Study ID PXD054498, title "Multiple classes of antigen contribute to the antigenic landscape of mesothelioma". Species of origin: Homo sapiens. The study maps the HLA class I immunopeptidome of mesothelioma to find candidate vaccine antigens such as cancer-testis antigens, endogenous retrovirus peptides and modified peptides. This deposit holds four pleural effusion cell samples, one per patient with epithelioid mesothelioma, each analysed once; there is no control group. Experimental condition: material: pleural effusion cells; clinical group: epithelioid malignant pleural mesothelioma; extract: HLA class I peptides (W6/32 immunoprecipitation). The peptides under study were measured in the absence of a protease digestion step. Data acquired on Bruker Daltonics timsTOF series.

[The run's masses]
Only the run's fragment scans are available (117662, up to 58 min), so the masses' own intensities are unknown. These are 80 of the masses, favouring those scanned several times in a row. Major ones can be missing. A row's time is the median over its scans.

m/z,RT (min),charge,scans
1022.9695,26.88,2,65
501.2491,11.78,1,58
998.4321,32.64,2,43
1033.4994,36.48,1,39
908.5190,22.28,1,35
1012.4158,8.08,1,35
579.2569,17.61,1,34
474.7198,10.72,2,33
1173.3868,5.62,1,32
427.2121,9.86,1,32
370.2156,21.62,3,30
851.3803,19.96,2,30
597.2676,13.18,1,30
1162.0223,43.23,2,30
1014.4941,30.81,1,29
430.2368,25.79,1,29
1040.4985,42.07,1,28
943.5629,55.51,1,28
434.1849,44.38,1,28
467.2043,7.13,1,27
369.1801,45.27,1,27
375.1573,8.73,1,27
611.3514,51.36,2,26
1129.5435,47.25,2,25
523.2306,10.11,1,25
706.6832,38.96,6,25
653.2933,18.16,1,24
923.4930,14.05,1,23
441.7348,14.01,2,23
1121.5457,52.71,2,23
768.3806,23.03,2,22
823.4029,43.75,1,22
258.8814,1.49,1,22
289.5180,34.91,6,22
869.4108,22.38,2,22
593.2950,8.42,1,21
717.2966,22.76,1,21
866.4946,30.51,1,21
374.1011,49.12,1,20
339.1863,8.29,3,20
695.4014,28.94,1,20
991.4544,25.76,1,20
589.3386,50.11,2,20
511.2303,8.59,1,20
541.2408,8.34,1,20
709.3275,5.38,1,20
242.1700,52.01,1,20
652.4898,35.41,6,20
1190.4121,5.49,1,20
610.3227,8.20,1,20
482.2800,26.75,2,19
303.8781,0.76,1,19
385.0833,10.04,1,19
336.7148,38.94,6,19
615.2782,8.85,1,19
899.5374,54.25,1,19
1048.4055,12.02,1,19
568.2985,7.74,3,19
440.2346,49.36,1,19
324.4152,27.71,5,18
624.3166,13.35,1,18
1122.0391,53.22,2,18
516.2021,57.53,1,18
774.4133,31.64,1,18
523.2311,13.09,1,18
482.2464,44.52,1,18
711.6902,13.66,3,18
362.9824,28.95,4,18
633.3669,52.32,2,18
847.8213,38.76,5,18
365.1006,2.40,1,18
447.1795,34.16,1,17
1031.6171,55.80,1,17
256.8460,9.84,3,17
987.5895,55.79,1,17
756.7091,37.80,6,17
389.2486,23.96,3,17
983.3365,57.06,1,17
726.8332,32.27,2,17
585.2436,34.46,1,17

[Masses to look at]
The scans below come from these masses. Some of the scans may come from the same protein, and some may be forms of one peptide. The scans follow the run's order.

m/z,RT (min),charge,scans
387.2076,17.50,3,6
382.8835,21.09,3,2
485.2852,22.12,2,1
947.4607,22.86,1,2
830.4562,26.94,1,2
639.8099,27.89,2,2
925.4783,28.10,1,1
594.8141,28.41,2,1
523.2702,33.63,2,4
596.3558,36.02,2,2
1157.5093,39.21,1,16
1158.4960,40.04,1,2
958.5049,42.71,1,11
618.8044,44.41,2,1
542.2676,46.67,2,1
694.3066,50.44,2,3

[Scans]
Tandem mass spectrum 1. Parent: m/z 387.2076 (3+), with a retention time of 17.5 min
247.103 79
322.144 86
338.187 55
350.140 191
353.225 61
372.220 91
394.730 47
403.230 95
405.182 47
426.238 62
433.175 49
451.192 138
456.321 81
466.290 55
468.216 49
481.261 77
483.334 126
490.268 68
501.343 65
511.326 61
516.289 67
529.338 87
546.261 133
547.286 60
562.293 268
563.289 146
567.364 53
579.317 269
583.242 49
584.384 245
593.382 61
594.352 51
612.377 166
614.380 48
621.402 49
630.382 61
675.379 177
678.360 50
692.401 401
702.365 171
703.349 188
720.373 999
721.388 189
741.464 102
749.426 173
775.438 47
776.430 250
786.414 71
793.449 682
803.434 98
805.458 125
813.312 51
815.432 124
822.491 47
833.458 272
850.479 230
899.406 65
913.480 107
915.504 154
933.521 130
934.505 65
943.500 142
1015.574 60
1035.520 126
Identified fragments: 579.317 [y4]; 692.401 [y5 +I]; 793.449 [y6 +T]; 468.216 [b4]; 850.479 [b7 +IRI]; 562.293 [y4-17]; 675.379 [y5-17]; 338.187 [y5-17^2]; 775.438 [y6-18]; 776.430 [y6-17]; 913.480 [y7-17]; 350.140 [b3-17]; 451.192 [b4-17]; 563.289 [b5-18]; 720.373 [b6-17]; 833.458 [b7-17]; 481.261 [b8-17^2]; 822.491 [a7]; 511.326 [internal IRIQ]; 721.388 [b6-17 isotope]
Match: QTHTIRIQY - near certain, 99%

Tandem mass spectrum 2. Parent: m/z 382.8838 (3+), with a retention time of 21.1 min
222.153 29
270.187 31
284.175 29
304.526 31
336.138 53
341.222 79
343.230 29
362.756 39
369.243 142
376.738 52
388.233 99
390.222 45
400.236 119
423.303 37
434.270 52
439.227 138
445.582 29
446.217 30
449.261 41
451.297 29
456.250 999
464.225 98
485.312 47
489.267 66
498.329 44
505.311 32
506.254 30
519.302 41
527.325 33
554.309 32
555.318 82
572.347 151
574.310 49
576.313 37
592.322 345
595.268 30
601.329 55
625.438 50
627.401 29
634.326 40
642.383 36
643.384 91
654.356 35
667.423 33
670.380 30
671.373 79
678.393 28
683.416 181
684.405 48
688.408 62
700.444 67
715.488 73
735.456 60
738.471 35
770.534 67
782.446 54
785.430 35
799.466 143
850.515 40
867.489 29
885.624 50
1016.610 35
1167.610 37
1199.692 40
Identified fragments: 336.138 [y2 +MW]; 464.225 [y3 +K]; 592.322 [y4 +K]; 439.227 [y7^2 +ADV]; 270.187 [b2 +RI]; 341.222 [b3 +A]; 456.250 [b4 +D]; 555.318 [b5 +V]; 683.416 [b6 +K]; 446.217 [y3-18]; 574.310 [y4-18]; 527.325 [a5]; 388.233 [internal KKM]
Match: RIADVKKMW - near certain, 99%

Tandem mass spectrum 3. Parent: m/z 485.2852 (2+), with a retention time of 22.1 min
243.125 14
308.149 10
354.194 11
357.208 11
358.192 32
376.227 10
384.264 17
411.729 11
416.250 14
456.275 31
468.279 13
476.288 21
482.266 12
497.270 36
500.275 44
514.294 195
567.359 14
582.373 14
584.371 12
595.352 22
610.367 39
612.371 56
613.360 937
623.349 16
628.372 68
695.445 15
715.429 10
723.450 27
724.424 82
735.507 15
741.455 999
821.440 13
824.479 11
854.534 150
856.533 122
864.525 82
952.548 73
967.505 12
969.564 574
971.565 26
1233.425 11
Identified fragments: 358.192 [y3 +PEL]; 514.294 [y4 +R]; 613.360 [y5 +V]; 741.455 [y6 +K]; 854.534 [y7 +L]; 357.208 [b3 +DLK]; 456.275 [b4 +V]; 612.371 [b5 +R]; 497.270 [y4-17]; 723.450 [y6-18]; 724.424 [y6-17]; 595.352 [b5-17]; 821.440 [b7-17]; 584.371 [a5]; 969.564 [precursor]; 384.264 [internal KVR]; 482.266 [internal VRPE]
Match: DLKVRPEL - near certain, 99%

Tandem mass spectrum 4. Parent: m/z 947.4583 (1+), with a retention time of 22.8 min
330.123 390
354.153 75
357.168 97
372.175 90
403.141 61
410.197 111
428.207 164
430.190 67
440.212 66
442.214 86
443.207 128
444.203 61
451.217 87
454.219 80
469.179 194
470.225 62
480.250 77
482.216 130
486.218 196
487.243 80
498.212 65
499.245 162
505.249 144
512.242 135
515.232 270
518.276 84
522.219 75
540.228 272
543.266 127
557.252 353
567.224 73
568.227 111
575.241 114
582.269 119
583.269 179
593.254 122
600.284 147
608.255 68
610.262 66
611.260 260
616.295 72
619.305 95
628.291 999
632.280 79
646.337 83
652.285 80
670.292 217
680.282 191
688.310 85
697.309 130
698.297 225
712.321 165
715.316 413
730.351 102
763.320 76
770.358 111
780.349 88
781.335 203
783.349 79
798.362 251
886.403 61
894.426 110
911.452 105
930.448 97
Identified fragments: 505.249 [y5]; 330.123 [b3 +AEE]; 443.207 [b4 +L]; 557.252 [b5 +N]; 628.291 [b6 +A]; 715.316 [b7 +S]; 487.243 [y5-18]; 730.351 [y7-17]; 540.228 [b5-17]; 610.262 [b6-18]; 611.260 [b6-17]; 697.309 [b7-18]; 698.297 [b7-17]; 798.362 [b8-18]; 600.284 [a6]; 930.448 [precursor-17]; 357.168 [internal ELN]; 372.175 [internal EEL]; 428.207 [internal ELNA]; 486.218 [internal EELN]; 444.203 [b4 isotope]
Match: AEELNASTL - near certain, 99%

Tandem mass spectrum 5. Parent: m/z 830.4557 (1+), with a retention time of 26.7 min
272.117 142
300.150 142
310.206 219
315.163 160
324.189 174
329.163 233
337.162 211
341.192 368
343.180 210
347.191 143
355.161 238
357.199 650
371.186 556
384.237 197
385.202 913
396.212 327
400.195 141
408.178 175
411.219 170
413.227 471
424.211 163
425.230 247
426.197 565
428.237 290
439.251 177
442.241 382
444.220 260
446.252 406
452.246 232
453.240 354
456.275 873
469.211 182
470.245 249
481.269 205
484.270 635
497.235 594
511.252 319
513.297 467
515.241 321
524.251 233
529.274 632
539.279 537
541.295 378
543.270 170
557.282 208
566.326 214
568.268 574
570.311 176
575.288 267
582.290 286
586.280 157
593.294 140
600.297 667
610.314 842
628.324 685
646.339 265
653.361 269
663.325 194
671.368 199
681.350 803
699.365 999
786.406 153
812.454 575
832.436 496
Identified fragments: 347.191 [y4]; 446.252 [y5 +V]; 575.288 [y6 +E]; 646.339 [y7 +A]; 385.202 [b4]; 484.270 [b5 +V]; 541.295 [b6 +G]; 628.324 [b7 +S]; 699.365 [b8 +A]; 428.237 [y5-18]; 557.282 [y6-18]; 610.314 [b7-18]; 681.350 [b8-18]; 456.275 [a5]; 513.297 [a6]; 671.368 [a8]; 812.454 [precursor-18]; 272.117 [internal AAE]; 300.150 [internal AEV]; 315.163 [internal VGSA]; 371.186 [internal AAEV]
Match: LAAEVGSAL - very likely, 90% / ALAEGGSIL - long shot, 10%

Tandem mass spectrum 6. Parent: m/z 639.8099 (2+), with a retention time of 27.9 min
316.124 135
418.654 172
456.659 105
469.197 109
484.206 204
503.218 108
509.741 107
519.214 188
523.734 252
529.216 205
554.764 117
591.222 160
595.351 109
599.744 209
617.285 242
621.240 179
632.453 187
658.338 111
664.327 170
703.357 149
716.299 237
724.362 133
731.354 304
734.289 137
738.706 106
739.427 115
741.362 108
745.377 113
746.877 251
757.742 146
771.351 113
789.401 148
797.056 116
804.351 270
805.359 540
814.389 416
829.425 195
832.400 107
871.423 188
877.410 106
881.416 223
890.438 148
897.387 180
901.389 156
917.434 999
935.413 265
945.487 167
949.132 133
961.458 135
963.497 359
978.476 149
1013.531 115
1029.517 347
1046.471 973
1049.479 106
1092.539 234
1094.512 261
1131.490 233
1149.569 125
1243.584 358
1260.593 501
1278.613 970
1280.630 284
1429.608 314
Identified fragments: 963.497 [y9]; 1092.539 [y10 +E]; 804.351 [b7]; 917.434 [b8 +L]; 1046.471 [b9 +E]; 945.487 [y9-18]; 1278.613 [precursor]
Match: WESKSDALETL - very likely, 95%

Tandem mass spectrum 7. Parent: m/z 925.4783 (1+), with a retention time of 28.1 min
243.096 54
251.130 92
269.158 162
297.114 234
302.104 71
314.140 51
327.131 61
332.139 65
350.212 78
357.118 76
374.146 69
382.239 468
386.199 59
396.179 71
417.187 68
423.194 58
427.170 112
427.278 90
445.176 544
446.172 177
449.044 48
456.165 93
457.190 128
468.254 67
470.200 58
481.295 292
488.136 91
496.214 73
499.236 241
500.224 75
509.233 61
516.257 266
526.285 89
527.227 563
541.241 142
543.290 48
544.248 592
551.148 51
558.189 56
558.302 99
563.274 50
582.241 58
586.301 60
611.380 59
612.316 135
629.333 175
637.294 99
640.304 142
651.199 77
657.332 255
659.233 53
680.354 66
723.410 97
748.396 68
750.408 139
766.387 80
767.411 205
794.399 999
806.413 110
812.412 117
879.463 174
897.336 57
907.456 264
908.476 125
Identified fragments: 269.158 [y2 +HL]; 382.239 [y3 +I]; 723.410 [y7]; 374.146 [b4]; 445.176 [b5 +A]; 544.248 [b6 +V]; 657.332 [b7 +I]; 794.399 [b8 +H]; 357.118 [b4-17]; 427.170 [b5-18]; 527.227 [b6-17]; 640.304 [b7-17]; 417.187 [a5]; 516.257 [a6]; 629.333 [a7]; 766.387 [a8]; 907.456 [precursor-18]; 908.476 [precursor-17]; 314.140 [internal ANGA]; 350.212 [internal VIH]; 446.172 [b5 isotope]
Match: MANGAVIHL - near certain, 99%

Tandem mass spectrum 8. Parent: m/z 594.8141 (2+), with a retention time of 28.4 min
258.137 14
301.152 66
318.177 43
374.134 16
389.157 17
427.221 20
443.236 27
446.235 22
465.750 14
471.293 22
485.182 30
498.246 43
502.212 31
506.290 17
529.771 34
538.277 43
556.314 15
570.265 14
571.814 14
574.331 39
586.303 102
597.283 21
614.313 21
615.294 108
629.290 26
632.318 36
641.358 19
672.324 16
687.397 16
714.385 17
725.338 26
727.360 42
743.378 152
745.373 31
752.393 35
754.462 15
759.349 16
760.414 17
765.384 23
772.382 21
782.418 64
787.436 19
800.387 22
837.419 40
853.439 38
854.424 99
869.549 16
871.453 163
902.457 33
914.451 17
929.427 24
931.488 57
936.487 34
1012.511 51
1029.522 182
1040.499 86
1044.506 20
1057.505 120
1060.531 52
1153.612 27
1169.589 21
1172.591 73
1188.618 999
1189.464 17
Identified fragments: 318.177 [y2 +WL]; 446.235 [y3 +Q]; 574.331 [y4 +K]; 687.397 [y5 +I]; 931.488 [y7 +DE]; 1060.531 [y8 +E]; 258.137 [b2 +KE]; 502.212 [b4 +DE]; 615.294 [b5 +I]; 743.378 [b6 +K]; 871.453 [b7 +Q]; 1057.505 [b8 +W]; 556.314 [y4-18]; 914.451 [y7-17]; 485.182 [b4-17]; 597.283 [b5-18]; 853.439 [b7-18]; 854.424 [b7-17]; 427.221 [b7-18^2]; 1040.499 [b8-17]; 1029.522 [a8]; 586.303 [precursor-17^2]; 1188.618 [precursor]; 443.236 [internal KQW]
Match: KEDEIKQWL - near certain, 99%

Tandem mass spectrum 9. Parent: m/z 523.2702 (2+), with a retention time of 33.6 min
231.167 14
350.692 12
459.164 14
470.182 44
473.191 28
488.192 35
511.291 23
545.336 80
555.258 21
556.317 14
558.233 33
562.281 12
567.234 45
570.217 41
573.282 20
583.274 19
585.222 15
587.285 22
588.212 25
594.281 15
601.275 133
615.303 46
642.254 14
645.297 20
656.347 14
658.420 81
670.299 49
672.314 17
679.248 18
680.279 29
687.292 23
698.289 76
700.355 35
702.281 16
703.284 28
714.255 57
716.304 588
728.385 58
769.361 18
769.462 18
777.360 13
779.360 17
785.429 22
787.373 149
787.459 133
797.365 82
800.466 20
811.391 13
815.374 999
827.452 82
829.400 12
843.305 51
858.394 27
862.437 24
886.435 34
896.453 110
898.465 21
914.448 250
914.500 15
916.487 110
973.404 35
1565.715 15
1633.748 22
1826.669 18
Identified fragments: 231.167 [y2 +VL]; 658.420 [y6]; 787.459 [y7 +E]; 916.487 [y8 +E]; 702.281 [b6]; 815.374 [b7 +I]; 914.448 [b8 +V]; 769.462 [y7-18]; 898.465 [y8-18]; 585.222 [b5-18]; 797.365 [b7-18]; 896.453 [b8-18]; 787.373 [a7]; 886.435 [a8]
Match: EEETNVIVL - very likely, 95%
Likely also present: TEVRELVSL/2 at m/z 523.29, with 615.303 [b5]; 728.385 [b6]; 827.452 [b7]; 914.500 [b8]

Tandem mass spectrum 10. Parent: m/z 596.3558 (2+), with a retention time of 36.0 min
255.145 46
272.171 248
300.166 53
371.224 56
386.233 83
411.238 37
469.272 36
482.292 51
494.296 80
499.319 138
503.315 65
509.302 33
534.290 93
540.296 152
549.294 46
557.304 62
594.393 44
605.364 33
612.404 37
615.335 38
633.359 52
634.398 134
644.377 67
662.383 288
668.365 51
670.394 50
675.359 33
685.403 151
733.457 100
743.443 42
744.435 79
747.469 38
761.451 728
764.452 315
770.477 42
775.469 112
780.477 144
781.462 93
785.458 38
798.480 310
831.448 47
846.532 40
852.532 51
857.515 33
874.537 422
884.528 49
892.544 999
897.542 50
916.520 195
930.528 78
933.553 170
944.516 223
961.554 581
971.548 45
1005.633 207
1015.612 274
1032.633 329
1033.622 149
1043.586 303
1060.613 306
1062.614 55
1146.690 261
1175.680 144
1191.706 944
Identified fragments: 764.452 [y6]; 892.544 [y7 +K]; 1005.633 [y8 +I]; 503.315 [y8^2]; 300.166 [b2 +WI]; 557.304 [b4 +KE]; 685.403 [b5 +K]; 798.480 [b6 +I]; 961.554 [b7 +Y]; 1060.613 [b8 +V]; 874.537 [y7-18]; 411.238 [b3-17]; 668.365 [b5-17]; 780.477 [b6-18]; 781.462 [b6-17]; 944.516 [b7-17]; 1043.586 [b8-17]; 272.171 [a2]; 770.477 [a6]; 933.553 [a7]; 1191.706 [precursor]; 371.224 [internal IKE]; 386.233 [internal KEK]; 499.319 [internal IKEK]; 534.290 [internal EKIY]
Match: WIKEKIYVL - near certain, 99%

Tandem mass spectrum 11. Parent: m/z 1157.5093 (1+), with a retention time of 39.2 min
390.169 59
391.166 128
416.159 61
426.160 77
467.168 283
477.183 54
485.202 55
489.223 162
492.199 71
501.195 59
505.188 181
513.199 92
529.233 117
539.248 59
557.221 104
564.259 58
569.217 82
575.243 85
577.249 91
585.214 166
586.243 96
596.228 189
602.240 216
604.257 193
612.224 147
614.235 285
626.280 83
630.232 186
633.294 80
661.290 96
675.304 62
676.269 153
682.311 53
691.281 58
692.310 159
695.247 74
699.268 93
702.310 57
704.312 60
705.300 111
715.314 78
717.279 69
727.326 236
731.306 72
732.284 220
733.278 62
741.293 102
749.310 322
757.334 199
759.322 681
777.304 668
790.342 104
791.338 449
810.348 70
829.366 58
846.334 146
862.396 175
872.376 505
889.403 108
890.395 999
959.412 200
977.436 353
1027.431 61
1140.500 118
Identified fragments: 467.168 [b4]; 630.232 [b5 +Y]; 777.304 [b6 +F]; 890.395 [b7 +I]; 977.436 [b8 +S]; 612.224 [b5-18]; 759.322 [b6-18]; 872.376 [b7-18]; 959.412 [b8-18]; 602.240 [a5]; 749.310 [a6]; 862.396 [a7]; 1140.500 [precursor-17]; 426.160 [internal DYF]; 513.199 [internal SDYF]; 539.248 [internal DYFI]
Match: YTSDYFISY-[-0.9840] - near certain, 99%
Likely also present: WVDPYEVSY/1 at m/z 1157.51, with 661.290 [b5]; 757.334 [y6]; 790.342 [b6]; 889.403 [b7]

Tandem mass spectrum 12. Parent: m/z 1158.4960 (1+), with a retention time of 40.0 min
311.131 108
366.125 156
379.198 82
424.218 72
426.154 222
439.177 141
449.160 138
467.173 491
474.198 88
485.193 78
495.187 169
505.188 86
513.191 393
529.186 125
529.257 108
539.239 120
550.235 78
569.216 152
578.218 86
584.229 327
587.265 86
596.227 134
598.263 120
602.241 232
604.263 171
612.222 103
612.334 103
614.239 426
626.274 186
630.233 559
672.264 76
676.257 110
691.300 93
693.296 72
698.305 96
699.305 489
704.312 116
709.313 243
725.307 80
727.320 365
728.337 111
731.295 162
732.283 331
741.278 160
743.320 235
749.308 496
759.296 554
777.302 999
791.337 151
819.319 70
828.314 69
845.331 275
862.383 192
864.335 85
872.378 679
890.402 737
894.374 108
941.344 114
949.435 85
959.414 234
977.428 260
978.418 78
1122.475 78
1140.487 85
Relative to scan 11, this peptide measures about 0.99 Da heavier. Recurring here: that scan's b4, b5, b6, b7 and b8.
Identified fragments: 529.257 [y4]; 894.374 [y7 +SDY]; 467.173 [b4]; 630.233 [b5 +Y]; 777.302 [b6 +F]; 890.402 [b7 +I]; 977.428 [b8 +S]; 449.160 [b4-18]; 612.222 [b5-18]; 759.296 [b6-18]; 872.378 [b7-18]; 959.414 [b8-18]; 439.177 [a4]; 602.241 [a5]; 749.308 [a6]; 862.383 [a7]; 1140.487 [precursor-18]; 366.125 [internal SDY]; 424.218 [internal YFI]; 513.191 [internal SDYF]; 539.239 [internal DYFI]; 978.418 [b8 isotope]
Match: YTSDYFISY - near certain, 99%

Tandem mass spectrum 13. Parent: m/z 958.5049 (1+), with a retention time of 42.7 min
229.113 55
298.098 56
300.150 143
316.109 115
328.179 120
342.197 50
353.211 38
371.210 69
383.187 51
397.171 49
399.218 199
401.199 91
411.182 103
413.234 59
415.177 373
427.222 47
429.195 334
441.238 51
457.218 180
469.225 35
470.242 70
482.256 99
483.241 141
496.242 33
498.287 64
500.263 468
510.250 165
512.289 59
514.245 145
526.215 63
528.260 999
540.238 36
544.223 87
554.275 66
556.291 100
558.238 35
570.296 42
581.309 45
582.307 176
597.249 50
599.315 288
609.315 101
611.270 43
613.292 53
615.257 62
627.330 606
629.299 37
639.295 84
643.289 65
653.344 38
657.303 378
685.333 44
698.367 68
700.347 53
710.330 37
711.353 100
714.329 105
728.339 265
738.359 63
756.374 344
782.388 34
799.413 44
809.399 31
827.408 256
Identified fragments: 229.113 [b2 +VE]; 300.150 [b3 +A]; 415.177 [b4 +D]; 528.260 [b5 +L]; 627.330 [b6 +V]; 756.374 [b7 +E]; 827.408 [b8 +A]; 413.234 [y4-18]; 397.171 [b4-18]; 510.250 [b5-18]; 609.315 [b6-18]; 738.359 [b7-18]; 809.399 [b8-18]; 500.263 [a5]; 799.413 [a8]; 298.098 [internal EAD-18]; 316.109 [internal EAD]; 328.179 [internal DLV]; 342.197 [internal LVE]; 399.218 [internal ADLV]; 429.195 [internal EADL]; 457.218 [internal DLVE]
Match: VEADLVEAL - very likely, 95%

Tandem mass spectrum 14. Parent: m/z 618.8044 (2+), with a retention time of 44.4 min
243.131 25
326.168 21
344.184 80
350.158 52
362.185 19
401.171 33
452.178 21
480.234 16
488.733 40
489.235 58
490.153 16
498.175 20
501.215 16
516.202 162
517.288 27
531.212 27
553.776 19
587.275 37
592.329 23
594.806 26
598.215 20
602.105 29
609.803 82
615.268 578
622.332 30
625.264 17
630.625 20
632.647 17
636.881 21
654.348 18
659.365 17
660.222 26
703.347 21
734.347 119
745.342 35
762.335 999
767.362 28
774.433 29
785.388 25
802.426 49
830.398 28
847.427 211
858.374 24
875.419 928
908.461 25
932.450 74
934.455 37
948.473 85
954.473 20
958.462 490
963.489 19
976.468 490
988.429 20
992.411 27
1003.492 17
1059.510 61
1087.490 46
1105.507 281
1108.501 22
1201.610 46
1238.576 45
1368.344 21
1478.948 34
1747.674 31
Identified fragments: 362.185 [y3 +TEL]; 622.332 [y5 +FL]; 401.171 [b3 +RED]; 516.202 [b4 +D]; 615.268 [b5 +V]; 762.335 [b6 +F]; 875.419 [b7 +L]; 976.468 [b8 +T]; 488.733 [b8^2]; 1105.507 [b9 +E]; 243.131 [y2-18]; 344.184 [y3-18]; 958.462 [b8-18]; 1087.490 [b9-18]; 587.275 [a5]; 734.347 [a6]; 847.427 [a7]; 948.473 [a8]; 609.803 [precursor-18^2]
Match: REDDVFLTEL - near certain, 99%

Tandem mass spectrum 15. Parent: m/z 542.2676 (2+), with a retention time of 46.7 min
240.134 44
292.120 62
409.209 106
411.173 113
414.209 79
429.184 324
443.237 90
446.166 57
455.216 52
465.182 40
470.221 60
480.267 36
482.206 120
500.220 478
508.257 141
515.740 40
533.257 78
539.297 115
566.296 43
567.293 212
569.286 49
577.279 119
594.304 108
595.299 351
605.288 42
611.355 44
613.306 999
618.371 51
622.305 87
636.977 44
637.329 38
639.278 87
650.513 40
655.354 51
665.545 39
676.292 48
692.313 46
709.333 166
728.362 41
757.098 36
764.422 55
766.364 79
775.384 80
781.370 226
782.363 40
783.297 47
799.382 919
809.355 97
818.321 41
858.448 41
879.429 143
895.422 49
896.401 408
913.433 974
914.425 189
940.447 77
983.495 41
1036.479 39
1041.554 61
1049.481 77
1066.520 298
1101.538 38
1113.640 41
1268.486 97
Identified fragments: 292.120 [y2 +SW]; 429.184 [y3 +H]; 500.220 [y4 +A]; 613.306 [y5 +L]; 799.382 [y6 +W]; 913.433 [y7 +N]; 655.354 [b6]; 879.429 [b8 +HS]; 411.173 [y3-18]; 482.206 [y4-18]; 595.299 [y5-18]; 781.370 [y6-18]; 895.422 [y7-18]; 896.401 [y7-17]; 566.296 [b5-18]; 567.293 [b5-17]; 637.329 [b6-18]; 775.384 [b7-17]; 533.257 [precursor-18^2]; 409.209 [internal LAHS]; 414.209 [internal LNW]; 508.257 [internal WLAH]; 782.363 [y6-18 isotope]; 914.425 [y7 isotope]
Match: GLNWLAHSW - near certain, 99%

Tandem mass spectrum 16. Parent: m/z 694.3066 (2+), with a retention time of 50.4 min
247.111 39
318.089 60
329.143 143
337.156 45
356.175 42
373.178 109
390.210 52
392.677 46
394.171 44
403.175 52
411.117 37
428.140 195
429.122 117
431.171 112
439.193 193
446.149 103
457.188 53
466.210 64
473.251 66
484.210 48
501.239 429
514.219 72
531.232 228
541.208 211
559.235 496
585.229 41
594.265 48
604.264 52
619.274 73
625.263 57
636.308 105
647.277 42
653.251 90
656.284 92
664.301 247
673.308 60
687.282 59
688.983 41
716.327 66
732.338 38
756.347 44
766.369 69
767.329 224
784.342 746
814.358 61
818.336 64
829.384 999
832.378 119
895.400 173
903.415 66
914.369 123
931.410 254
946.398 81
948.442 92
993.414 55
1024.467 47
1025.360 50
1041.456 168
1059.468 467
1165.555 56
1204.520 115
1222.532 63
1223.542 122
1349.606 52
Identified fragments: 732.338 [y5]; 829.384 [y6 +P]; 446.149 [b4]; 559.235 [b5 +L]; 656.284 [b6 +P]; 784.342 [b7 +Q]; 931.410 [b8 +F]; 1059.468 [b9 +Q]; 1222.532 [b10 +Y]; 439.193 [y3-18]; 428.140 [b4-18]; 429.122 [b4-17]; 1041.456 [b9-18]; 1204.520 [b10-18]; 531.232 [a5]; 756.347 [a7]; 903.415 [a8]; 318.089 [internal SDD]; 431.171 [internal SDDL]; 501.239 [internal PQFQ]; 664.301 [internal PQFQY]
Match: QSDDLPQFQYF - near certain, 99%

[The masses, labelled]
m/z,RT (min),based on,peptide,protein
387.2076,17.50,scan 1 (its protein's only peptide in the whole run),QTHTIRIQY,PRG4 (rests on one peptide)
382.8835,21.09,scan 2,RIADVKKMW,CHD2
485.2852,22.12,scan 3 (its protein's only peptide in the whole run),DLKVRPEL,HPS5 (rests on one peptide)
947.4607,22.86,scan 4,AEELNASTL,ANKFY1
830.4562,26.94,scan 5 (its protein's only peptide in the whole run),LAAEVGSAL,PNMA8A (rests on one peptide)
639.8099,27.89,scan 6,WESKSDALETL,HNRNPL
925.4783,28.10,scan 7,MANGAVIHL,SF3A1
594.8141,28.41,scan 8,KEDEIKQWL,CHD2
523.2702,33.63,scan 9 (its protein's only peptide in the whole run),EEETNVIVL,ARID5B (rests on one peptide)
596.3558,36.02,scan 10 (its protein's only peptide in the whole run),WIKEKIYVL,ERH (rests on one peptide)
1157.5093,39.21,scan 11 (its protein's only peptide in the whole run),YTSDYFISY-[-0.9840],ETS1 (rests on one peptide)
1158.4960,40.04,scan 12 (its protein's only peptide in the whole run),YTSDYFISY,ETS1 (rests on one peptide)
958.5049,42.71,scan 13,VEADLVEAL,HNRNPL (or a close relative)
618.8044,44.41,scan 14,REDDVFLTEL,ANKFY1
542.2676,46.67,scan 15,GLNWLAHSW,CHD2 (or a close relative)
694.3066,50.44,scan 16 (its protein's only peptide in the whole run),QSDDLPQFQYF,STON1 (rests on one peptide)

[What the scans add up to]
- Scans 2, 8 and 15: 3 peptides of Chromodomain-helicase-DNA-binding protein 2 (CHD2, O14647). These scans cover residues 92-100, 344-352 and 491-499 of its 1828 residues. 1 of the peptides could also come from a close relative.
- Scans 4 and 14: 2 peptides of Rabankyrin-5 (ANKFY1, Q9P2R3). These scans cover residues 129-138 and 174-182 of its 1169 residues.
- Scans 6 and 13: 2 peptides of Heterogeneous nuclear ribonucleoprotein L (HNRNPL, P14866). These scans cover residues 114-122 and 549-559 of its 589 residues. 1 of the peptides could also come from a close relative.